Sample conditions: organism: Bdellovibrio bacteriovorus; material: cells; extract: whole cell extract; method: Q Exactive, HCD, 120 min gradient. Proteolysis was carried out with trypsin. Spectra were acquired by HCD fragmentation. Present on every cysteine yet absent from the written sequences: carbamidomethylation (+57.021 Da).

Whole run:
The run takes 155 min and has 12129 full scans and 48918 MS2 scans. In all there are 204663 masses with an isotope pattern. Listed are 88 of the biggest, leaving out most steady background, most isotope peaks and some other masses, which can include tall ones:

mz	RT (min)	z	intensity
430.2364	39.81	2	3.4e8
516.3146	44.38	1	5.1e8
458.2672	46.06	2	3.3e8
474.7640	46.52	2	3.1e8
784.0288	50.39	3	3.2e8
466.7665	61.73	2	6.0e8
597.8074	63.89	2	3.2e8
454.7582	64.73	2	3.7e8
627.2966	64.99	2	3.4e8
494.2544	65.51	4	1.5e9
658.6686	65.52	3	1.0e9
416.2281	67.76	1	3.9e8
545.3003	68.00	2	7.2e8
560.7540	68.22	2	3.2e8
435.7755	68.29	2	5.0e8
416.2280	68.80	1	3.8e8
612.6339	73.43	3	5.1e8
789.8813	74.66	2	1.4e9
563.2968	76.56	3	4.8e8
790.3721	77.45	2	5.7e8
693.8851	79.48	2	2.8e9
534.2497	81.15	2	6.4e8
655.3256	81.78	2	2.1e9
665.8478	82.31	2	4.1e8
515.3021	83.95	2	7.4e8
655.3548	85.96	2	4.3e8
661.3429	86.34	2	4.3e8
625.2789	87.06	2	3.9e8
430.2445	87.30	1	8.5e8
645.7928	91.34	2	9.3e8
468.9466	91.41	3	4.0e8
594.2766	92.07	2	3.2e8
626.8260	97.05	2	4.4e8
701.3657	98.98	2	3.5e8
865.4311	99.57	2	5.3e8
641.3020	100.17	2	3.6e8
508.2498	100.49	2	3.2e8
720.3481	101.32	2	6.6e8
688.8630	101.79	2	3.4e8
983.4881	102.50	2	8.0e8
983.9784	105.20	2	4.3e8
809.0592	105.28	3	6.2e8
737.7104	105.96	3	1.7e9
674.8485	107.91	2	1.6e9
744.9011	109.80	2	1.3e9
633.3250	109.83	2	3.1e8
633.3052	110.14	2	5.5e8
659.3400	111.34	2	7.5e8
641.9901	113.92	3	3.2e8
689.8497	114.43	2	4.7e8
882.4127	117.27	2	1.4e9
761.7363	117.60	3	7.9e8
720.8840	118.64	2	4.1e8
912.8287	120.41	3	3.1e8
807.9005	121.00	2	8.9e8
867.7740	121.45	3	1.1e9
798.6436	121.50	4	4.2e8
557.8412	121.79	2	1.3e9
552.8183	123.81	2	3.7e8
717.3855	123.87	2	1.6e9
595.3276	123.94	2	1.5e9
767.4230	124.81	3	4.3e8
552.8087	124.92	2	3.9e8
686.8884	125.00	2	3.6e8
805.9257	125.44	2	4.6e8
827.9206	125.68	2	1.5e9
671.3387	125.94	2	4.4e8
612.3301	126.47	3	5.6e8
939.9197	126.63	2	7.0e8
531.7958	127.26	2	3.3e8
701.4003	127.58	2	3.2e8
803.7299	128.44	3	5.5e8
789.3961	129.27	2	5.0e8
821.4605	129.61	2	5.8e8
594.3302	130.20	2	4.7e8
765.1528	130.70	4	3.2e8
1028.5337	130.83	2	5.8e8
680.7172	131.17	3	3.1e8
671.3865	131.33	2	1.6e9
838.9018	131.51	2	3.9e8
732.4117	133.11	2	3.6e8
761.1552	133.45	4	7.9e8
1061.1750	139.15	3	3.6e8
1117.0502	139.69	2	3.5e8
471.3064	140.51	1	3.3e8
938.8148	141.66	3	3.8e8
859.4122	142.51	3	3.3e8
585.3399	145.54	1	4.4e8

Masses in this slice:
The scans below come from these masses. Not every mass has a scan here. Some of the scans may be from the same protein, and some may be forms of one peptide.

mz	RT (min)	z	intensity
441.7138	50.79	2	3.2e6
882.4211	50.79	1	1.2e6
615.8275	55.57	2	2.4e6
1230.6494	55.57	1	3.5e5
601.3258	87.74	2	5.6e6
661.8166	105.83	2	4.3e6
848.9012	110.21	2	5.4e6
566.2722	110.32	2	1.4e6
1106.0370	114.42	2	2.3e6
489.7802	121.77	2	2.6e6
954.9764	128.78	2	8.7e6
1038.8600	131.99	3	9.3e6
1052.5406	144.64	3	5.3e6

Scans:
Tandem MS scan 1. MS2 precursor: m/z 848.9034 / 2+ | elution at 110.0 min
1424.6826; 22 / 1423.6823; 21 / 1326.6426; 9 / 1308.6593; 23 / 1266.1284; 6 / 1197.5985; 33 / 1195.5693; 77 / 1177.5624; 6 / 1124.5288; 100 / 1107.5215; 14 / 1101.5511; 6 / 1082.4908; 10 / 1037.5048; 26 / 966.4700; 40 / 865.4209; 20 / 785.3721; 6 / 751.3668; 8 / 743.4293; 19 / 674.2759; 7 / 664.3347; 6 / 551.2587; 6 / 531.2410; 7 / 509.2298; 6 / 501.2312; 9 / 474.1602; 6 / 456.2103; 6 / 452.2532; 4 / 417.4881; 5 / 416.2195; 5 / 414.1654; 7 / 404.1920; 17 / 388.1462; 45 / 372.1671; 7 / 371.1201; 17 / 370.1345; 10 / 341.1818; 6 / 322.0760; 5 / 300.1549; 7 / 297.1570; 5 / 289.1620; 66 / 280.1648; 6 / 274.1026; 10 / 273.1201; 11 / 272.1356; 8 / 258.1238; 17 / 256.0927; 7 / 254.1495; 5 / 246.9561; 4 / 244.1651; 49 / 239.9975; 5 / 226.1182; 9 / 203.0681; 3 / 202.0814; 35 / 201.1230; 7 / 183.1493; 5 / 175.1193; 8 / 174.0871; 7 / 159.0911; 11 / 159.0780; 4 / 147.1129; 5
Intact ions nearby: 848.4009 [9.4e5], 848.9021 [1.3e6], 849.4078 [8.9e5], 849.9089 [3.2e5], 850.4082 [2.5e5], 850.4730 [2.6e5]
Match: NSADLASATNSLFDNR at M+1
ID confidence: 99%
Protein: HAS ABC exporter outer membrane component (has, Q6MKZ8)
Peak identities:
- SA internal, 159.0780
- a2, 174.0871
- y1, 175.1193
- SL internal, 201.1230
- b2, 202.0814
- b3-NH3, 256.0927
- y2-NH3, 272.1356
- b3, 273.1201
- SAD internal, 274.1026
- y2, 289.1620
- ADL internal, 300.1549
- b4-H2O, 370.1345
- b4-NH3, 371.1201
- b4, 388.1462
- y3, 404.1920
- b5, 501.2312
- y4, 551.2587
- y5, 664.3347
- y6, 751.3668
- y7, 865.4209
- y8, 966.4700
- y9, 1037.5048
- y10-NH3, 1107.5215
- y10, 1124.5288
- y11-H2O, 1177.5624
- y11, 1195.5693
- y12, 1308.6593
- y13, 1423.6823
- y13 iso1, 1424.6826

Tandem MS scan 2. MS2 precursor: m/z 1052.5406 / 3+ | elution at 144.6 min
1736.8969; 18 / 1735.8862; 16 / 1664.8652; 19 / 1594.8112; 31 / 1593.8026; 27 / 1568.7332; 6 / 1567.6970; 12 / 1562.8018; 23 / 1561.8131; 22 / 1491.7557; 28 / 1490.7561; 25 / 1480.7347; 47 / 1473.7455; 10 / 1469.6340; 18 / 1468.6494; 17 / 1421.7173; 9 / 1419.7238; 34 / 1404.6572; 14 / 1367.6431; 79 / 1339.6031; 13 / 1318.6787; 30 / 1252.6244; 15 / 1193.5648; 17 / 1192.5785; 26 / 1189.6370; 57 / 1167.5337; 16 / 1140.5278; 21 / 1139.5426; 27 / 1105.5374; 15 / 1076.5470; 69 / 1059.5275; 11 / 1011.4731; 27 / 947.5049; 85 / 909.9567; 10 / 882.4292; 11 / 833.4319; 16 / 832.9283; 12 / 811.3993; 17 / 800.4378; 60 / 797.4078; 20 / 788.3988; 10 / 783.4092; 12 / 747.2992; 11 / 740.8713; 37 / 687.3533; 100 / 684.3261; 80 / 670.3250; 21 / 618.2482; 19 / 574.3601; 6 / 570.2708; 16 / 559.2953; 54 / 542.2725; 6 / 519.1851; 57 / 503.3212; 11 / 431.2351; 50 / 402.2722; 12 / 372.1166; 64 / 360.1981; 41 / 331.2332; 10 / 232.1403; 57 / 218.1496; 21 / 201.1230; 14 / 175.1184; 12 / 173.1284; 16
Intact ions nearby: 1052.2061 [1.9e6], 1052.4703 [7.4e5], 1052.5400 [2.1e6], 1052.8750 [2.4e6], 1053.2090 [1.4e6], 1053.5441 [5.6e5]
Match: SLSSEVAHAEGALDILAATELEFLQQAQGR at M+1
ID confidence: 99%
Protein: Membrane protein necessary for nodulation/competitiveness (nfeD, Q6MKS8)
Peak identities:
- a2, 173.1284
- y1, 175.1184
- b2, 201.1230
- y2, 232.1403
- y3, 360.1981
- y4, 431.2351
- y5-NH3, 542.2725
- y5, 559.2953
- b12^2, 570.2708
- y6-NH3, 670.3250
- b14^2, 684.3261
- y6, 687.3533
- b15^2, 740.8713
- y7-NH3, 783.4092
- b16-H2O^2, 788.3988
- b16^2, 797.4078
- y7, 800.4378
- b8, 811.3993
- b17^2, 832.9283
- b17^2 iso1, 833.4319
- b9, 882.4292
- b19-H2O^2, 909.9567
- y8, 947.5049
- b10, 1011.4731
- y9-NH3, 1059.5275
- y9, 1076.5470
- b12, 1139.5426
- y10, 1189.6370
- b13, 1252.6244
- y11, 1318.6787
- b14, 1367.6431
- y12, 1419.7238
- y13-NH3, 1473.7455
- b15, 1480.7347
- y13, 1490.7561
- y13 iso1, 1491.7557
- y14, 1561.8131
- b16, 1593.8026
- b16 iso1, 1594.8112
- b17, 1664.8652
- b18, 1735.8862
- b18 iso1, 1736.8969

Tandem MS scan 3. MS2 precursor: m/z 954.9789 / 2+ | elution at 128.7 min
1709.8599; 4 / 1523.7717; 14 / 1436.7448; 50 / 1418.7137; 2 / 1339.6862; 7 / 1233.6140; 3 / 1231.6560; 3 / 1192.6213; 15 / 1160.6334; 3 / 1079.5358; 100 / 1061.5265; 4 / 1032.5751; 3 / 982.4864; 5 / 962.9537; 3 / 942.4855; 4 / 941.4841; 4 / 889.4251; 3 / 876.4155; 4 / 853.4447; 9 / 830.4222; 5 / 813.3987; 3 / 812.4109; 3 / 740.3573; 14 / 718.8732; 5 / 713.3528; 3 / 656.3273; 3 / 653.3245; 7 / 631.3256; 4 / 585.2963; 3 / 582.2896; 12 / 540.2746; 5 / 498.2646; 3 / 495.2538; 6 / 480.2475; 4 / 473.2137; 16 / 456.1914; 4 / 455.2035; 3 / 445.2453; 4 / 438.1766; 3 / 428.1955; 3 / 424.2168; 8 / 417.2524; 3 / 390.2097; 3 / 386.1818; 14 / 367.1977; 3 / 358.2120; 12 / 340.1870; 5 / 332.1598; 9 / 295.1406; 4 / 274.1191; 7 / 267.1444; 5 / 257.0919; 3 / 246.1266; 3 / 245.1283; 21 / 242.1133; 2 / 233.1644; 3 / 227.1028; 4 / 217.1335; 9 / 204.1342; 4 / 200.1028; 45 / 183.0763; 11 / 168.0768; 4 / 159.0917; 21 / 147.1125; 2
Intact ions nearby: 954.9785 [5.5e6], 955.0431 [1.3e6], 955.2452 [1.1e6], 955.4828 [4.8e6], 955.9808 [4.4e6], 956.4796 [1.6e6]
Match: AQWSPFLPELSASAGYGK
ID confidence: 99%
Protein: HAS ABC exporter outer membrane component (has, Q6MKZ8)
Peak identities:
- y1, 147.1125
- W immonium, 159.0917
- b2-NH3, 183.0763
- b2, 200.1028
- y2, 204.1342
- PF-CO internal, 217.1335
- PE internal, 227.1028
- PF internal, 245.1283
- WS internal, 274.1191
- SPF internal, 332.1598
- LPE internal, 340.1870
- PFL internal, 358.2120
- y3, 367.1977
- b3, 386.1818
- y4, 424.2168
- SPFL internal, 445.2453
- b4-H2O, 455.2035
- b4-NH3, 456.1914
- b4, 473.2137
- y5, 495.2538
- y11^2, 540.2746
- y6, 582.2896
- y7, 653.3245
- y14^2, 718.8732
- y8, 740.3573
- b7-H2O, 812.4109
- b7-NH3, 813.3987
- b7, 830.4222
- y9, 853.4447
- y10, 982.4864
- y11-H2O, 1061.5265
- y11, 1079.5358
- y12, 1192.6213
- y13, 1339.6862
- y14, 1436.7448
- y15, 1523.7717
- y16, 1709.8599

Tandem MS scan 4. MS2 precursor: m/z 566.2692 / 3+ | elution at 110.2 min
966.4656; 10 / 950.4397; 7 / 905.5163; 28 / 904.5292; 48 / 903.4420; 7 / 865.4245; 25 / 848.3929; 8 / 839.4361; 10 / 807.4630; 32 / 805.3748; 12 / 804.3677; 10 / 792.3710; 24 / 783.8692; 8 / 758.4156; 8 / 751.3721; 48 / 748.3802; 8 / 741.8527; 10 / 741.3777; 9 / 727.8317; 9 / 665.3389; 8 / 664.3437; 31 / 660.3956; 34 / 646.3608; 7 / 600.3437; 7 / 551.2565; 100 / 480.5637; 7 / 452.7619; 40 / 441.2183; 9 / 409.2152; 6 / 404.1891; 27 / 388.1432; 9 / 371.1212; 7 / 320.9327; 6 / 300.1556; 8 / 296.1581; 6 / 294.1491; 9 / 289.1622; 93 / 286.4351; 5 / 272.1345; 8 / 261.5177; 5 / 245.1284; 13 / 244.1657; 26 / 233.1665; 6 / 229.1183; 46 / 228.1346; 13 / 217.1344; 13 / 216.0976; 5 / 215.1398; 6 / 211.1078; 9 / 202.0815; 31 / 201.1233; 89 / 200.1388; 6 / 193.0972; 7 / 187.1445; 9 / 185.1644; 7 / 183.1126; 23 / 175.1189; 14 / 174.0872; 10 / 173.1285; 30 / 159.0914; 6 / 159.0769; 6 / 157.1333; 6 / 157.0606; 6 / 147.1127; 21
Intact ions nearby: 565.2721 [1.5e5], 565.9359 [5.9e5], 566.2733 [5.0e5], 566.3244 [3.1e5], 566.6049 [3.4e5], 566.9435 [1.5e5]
Match: NSADLASATNSLFDNR at M+1
ID confidence: 99%
Protein: HAS ABC exporter outer membrane component (has, Q6MKZ8)
Peak identities:
- a2, 174.0872
- y1, 175.1189
- b2, 202.0815
- a3, 245.1284
- y2-NH3, 272.1345
- y2, 289.1622
- ADL internal, 300.1556
- b4-NH3, 371.1212
- b4, 388.1432
- y3, 404.1891
- y4, 551.2565
- y5, 664.3437
- y6, 751.3721
- y7-NH3, 848.3929
- y7, 865.4245
- y8, 966.4656

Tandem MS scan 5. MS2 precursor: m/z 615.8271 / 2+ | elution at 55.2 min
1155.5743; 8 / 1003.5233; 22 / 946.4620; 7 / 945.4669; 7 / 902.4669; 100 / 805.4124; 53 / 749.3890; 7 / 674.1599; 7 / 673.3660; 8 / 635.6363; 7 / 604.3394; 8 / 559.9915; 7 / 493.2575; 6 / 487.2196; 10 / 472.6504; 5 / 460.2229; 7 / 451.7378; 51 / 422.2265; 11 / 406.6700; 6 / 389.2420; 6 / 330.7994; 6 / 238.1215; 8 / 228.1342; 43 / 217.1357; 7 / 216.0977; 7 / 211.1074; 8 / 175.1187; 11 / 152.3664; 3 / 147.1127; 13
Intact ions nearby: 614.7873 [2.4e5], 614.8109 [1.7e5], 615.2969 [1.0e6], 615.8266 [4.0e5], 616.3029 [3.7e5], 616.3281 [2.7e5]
Match: INTPGGSLQSTR
ID confidence: 90%
Protein: Membrane protein necessary for nodulation/competitiveness (nfeD, Q6MKS8)
Peak identities:
- y1, 175.1187
- b2-NH3, 211.1074
- NT internal, 216.0977
- b2, 228.1342
- y9^2, 451.7378
- y10-H2O^2, 493.2575
- y5, 604.3394
- y6-H2O, 673.3660
- y8, 805.4124
- y9, 902.4669
- y10, 1003.5233

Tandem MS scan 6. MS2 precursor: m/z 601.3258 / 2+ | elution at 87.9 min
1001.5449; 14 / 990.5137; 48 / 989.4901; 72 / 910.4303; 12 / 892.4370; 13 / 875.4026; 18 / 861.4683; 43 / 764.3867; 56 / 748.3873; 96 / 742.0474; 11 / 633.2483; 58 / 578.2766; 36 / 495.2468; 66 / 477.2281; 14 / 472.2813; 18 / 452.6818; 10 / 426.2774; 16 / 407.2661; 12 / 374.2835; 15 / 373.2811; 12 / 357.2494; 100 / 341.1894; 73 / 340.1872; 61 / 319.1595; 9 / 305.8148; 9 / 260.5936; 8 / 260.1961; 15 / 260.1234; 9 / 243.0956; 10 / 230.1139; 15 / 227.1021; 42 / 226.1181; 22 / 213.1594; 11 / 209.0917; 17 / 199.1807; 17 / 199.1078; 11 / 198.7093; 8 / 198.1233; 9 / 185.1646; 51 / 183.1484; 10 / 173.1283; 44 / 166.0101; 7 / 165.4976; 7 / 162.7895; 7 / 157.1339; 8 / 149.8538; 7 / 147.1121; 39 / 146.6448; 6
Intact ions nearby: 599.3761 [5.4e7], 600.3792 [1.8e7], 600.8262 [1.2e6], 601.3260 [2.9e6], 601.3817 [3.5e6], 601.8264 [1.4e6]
Match: LVPQYEDPLK
ID confidence: 99%
Protein: HAS ABC exporter outer membrane component (has, Q6MKZ8)
Peak identities:
- y1, 147.1121
- a2, 185.1646
- b2, 213.1594
- y2, 260.1961
- y3, 357.2494
- y4, 472.2813
- y8^2, 495.2468
- PQYED internal, 633.2483
- y6, 764.3867
- y7-NH3, 875.4026
- y7, 892.4370
- y8, 989.4901

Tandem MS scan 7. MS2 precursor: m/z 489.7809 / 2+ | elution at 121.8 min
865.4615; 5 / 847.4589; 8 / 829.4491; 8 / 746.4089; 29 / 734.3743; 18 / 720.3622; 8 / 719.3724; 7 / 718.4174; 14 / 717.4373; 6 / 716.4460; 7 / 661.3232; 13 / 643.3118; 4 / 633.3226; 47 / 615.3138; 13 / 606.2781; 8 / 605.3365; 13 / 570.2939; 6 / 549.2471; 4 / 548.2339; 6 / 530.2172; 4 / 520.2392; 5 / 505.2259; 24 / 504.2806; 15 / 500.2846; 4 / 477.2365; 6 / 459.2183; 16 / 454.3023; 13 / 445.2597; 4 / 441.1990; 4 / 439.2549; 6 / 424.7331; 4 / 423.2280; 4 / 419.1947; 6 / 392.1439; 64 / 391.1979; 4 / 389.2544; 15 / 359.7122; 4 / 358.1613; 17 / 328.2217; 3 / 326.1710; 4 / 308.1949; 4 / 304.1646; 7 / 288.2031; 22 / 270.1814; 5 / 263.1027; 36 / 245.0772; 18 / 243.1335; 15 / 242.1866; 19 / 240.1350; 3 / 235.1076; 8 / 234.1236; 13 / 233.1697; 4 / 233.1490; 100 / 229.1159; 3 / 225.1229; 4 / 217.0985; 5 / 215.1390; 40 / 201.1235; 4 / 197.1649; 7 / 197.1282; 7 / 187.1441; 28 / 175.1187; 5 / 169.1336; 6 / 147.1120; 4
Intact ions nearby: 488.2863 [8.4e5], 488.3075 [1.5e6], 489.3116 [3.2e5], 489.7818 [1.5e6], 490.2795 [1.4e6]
Match: LKFDELTL
ID confidence: 70%
Next best: LKFDELTI 25%
Leucine and isoleucine cannot be told apart here.
Protein: HAS ABC exporter outer membrane component (has, Q6MKZ8)
Peak identities (first sequence):
- y2-H2O, 215.1390
- y2, 233.1490
- b2, 242.1866
- y3-H2O, 328.2217
- DEL internal, 358.1613
- b3, 389.2544
- KFD internal, 391.1979
- FDE internal, 392.1439
- b4, 504.2806
- FDEL internal, 505.2259
- KFDE internal, 520.2392
- b5-H2O, 615.3138
- b5, 633.3226
- a6, 718.4174
- b6, 746.4089
- b7-H2O, 829.4491
- b7, 847.4589
- y7, 865.4615

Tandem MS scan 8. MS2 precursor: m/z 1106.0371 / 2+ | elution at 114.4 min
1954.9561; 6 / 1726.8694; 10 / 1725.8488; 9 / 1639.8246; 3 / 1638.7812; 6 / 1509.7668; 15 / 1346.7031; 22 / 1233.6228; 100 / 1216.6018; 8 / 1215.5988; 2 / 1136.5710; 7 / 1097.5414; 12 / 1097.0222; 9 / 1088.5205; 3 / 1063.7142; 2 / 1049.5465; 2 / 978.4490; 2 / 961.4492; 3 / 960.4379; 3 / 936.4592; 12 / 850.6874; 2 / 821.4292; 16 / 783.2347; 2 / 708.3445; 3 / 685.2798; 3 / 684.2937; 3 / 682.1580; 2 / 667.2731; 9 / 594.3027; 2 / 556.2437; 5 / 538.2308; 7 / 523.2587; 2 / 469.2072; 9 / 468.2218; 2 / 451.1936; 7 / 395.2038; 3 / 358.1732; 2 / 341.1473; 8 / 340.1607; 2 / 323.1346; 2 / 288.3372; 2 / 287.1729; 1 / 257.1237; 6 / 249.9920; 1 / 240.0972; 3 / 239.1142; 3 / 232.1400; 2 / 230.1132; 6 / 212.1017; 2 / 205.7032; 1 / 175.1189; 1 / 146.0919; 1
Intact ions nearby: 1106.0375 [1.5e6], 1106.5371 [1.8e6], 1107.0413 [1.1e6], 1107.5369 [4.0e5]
Match: QQTQSEYLPSIDINAQYGR
ID confidence: 99%
Protein: HAS ABC exporter outer membrane component (has, Q6MKZ8)
Peak identities:
- y1, 175.1189
- QT-H2O internal, 212.1017
- QT internal, 230.1132
- y2, 232.1400
- b2-H2O, 239.1142
- b2-NH3, 240.0972
- b2, 257.1237
- b3-H2O, 340.1607
- b3-NH3, 341.1473
- b3, 358.1732
- y3, 395.2038
- b4-H2O, 468.2218
- b4-NH3, 469.2072
- y4, 523.2587
- b5-NH3, 556.2437
- y5, 594.3027
- b6-H2O, 684.2937
- b6-NH3, 685.2798
- y6, 708.3445
- y7, 821.4292
- y8, 936.4592
- b8-H2O, 960.4379
- b8, 978.4490
- y9, 1049.5465
- precursor-H2O^2, 1097.0222
- precursor-NH3^2, 1097.5414
- y10, 1136.5710
- y11-H2O, 1215.5988
- y11-NH3, 1216.6018
- y11, 1233.6228
- y12, 1346.7031
- y13, 1509.7668
- y15, 1725.8488
- y17, 1954.9561

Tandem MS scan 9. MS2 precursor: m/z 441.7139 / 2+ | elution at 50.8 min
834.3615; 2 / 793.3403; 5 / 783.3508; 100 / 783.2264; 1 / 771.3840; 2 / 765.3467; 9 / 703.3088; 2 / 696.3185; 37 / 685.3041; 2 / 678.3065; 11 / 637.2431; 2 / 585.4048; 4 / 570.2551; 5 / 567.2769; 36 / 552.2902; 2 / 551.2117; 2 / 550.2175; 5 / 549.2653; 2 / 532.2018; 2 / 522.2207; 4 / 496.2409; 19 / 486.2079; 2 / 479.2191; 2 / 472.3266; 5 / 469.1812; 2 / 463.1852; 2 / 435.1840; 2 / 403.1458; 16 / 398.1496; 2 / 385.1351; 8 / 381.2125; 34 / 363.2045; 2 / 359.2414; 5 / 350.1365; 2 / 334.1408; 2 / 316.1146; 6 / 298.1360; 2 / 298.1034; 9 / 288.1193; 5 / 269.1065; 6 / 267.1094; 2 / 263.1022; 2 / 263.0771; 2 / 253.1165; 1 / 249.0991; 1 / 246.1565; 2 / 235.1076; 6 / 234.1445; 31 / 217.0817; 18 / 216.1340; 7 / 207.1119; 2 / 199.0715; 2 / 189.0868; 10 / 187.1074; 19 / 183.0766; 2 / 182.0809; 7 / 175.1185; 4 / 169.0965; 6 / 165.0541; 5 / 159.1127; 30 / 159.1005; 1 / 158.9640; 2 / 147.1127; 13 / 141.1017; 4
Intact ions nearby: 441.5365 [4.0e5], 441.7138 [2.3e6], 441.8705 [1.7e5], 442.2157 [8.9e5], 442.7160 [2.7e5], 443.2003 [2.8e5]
Match: VSEADFSK
ID confidence: 99%
Protein: HAS ABC exporter outer membrane component (has, Q6MKZ8)
Peak identities:
- y1, 147.1127
- a2, 159.1127
- b2-H2O, 169.0965
- b2, 187.1074
- SE-CO internal, 189.0868
- SE-H2O internal, 199.0715
- FS-CO internal, 207.1119
- y2-H2O, 216.1340
- SE internal, 217.0817
- y2, 234.1445
- FS internal, 235.1076
- DF internal, 263.1022
- SEA internal, 288.1193
- EAD-H2O internal, 298.1034
- b3-H2O, 298.1360
- EAD internal, 316.1146
- ADF internal, 334.1408
- DFS internal, 350.1365
- y3-H2O, 363.2045
- y3, 381.2125
- SEAD internal, 403.1458
- EADF internal, 463.1852
- y4, 496.2409
- y5-H2O, 549.2653
- y5, 567.2769
- y6-H2O, 678.3065
- y6, 696.3185
- y7-H2O, 765.3467
- y7, 783.3508

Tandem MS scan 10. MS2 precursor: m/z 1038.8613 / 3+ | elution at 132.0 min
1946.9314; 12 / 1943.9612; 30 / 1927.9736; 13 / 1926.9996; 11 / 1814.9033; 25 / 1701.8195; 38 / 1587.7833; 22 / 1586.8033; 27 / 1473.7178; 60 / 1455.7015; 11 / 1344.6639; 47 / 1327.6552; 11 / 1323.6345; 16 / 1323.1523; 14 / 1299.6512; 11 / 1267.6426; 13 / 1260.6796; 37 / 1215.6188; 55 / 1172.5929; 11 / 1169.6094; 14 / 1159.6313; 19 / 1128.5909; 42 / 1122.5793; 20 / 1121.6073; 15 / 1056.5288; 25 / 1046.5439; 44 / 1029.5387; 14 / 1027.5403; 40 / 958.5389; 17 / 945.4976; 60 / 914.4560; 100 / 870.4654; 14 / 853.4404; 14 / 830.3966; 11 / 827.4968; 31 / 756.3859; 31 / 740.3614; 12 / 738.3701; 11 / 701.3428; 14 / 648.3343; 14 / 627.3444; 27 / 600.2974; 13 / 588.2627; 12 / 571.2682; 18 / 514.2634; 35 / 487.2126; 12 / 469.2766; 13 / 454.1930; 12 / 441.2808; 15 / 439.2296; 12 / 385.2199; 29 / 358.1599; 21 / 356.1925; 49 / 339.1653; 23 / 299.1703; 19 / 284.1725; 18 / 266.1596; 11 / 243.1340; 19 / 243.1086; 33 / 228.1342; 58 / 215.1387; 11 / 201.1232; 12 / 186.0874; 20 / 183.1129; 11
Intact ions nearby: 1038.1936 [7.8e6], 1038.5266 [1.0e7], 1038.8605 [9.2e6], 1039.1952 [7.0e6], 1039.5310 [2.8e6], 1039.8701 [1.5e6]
Match: INAGLTSNVDAIELDLEESTLSAEIETHK at M+2
ID confidence: 99%
Protein: HAS ABC exporter outer membrane component (has, Q6MKZ8)
Peak identities:
- LS-H2O internal, 183.1129
- NA internal, 186.0874
- LS internal, 201.1232
- LT internal, 215.1387
- b2, 228.1342
- NAG internal, 243.1086
- IE internal, 243.1340
- y2-H2O, 266.1596
- y2, 284.1725
- b3, 299.1703
- b4-NH3, 339.1653
- b4, 356.1925
- ELD internal, 358.1599
- y3, 385.2199
- a5, 441.2808
- b5, 469.2766
- y4, 514.2634
- y5, 627.3444
- y6-H2O, 738.3701
- y6, 756.3859
- b9-NH3, 853.4404
- b9, 870.4654
- y8, 914.4560
- y9, 1027.5403
- b11, 1056.5288
- y10, 1128.5909
- b12, 1169.6094
- y11, 1215.6188
- y12, 1344.6639
- y13-H2O, 1455.7015
- y13, 1473.7178
- y14, 1586.8033
- y15, 1701.8195
- y16, 1814.9033
- y17, 1943.9612

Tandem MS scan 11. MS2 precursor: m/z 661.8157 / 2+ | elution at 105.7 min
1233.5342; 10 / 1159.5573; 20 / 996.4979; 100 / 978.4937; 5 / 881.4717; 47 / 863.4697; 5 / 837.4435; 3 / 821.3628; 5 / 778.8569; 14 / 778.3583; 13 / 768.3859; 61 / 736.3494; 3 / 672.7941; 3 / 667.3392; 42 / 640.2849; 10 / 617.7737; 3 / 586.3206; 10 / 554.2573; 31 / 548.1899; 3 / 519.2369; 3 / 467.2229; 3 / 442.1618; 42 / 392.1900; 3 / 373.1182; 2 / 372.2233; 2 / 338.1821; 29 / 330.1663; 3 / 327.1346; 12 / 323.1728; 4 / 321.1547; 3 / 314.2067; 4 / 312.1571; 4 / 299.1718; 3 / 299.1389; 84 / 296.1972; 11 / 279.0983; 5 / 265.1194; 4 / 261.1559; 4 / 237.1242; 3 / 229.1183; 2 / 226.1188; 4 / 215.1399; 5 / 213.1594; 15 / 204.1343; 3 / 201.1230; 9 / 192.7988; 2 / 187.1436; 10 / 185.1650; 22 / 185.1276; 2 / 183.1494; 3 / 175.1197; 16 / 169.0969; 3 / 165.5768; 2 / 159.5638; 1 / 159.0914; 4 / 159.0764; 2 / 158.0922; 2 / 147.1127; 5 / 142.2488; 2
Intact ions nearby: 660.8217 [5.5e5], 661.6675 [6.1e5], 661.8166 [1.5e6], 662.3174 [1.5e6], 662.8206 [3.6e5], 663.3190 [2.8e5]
Match: YYDLTLSEYR
ID confidence: 99%
Protein: HAS ABC exporter outer membrane component (has, Q6MKZ8)
Peak identities:
- y1-NH3, 158.0922
- y1, 175.1197
- LT-CO internal, 187.1436
- LS internal, 201.1230
- LT internal, 215.1399
- DL internal, 229.1183
- YD internal, 279.0983
- a2, 299.1389
- DLT-H2O internal, 312.1571
- y2-NH3, 321.1547
- b2, 327.1346
- DLT internal, 330.1663
- y2, 338.1821
- b3, 442.1618
- y3, 467.2229
- y4, 554.2573
- y5, 667.3392
- y6, 768.3859
- y7-H2O, 863.4697
- y7, 881.4717
- y8-H2O, 978.4937
- y8, 996.4979
- y9, 1159.5573

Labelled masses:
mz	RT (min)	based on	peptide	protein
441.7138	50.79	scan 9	VSEADFSK	has
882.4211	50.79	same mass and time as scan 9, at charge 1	VSEADFSK	has
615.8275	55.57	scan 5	INTPGGSLQSTR	nfeD
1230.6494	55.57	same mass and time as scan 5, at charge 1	INTPGGSLQSTR	nfeD
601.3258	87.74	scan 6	LVPQYEDPLK	has
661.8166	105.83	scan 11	YYDLTLSEYR	has
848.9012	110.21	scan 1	NSADLASATNSLFDNR at M+1	has
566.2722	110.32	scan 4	NSADLASATNSLFDNR at M+1	has
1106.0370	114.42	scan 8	QQTQSEYLPSIDINAQYGR	has
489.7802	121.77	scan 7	LKFDELTL (I or L uncertain)	has
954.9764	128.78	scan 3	AQWSPFLPELSASAGYGK	has
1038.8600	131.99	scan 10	INAGLTSNVDAIELDLEESTLSAEIETHK at M+2	has
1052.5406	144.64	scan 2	SLSSEVAHAEGALDILAATELEFLQQAQGR at M+1	nfeD

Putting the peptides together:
- Scans 1, 3, 4, 6, 7, 8, 9, 10 and 11: 8 peptides of HAS ABC exporter outer membrane component (has, Q6MKZ8). These scans cover residues 51-68, 159-187, 218-225, 249-277, 353-362, 367-382 and 397-404 of its 404 residues.
- Scans 2 and 5: 2 peptides of Membrane protein necessary for nodulation/competitiveness (nfeD, Q6MKS8). These scans cover residues 58-69 and 167-196 of its 424 residues.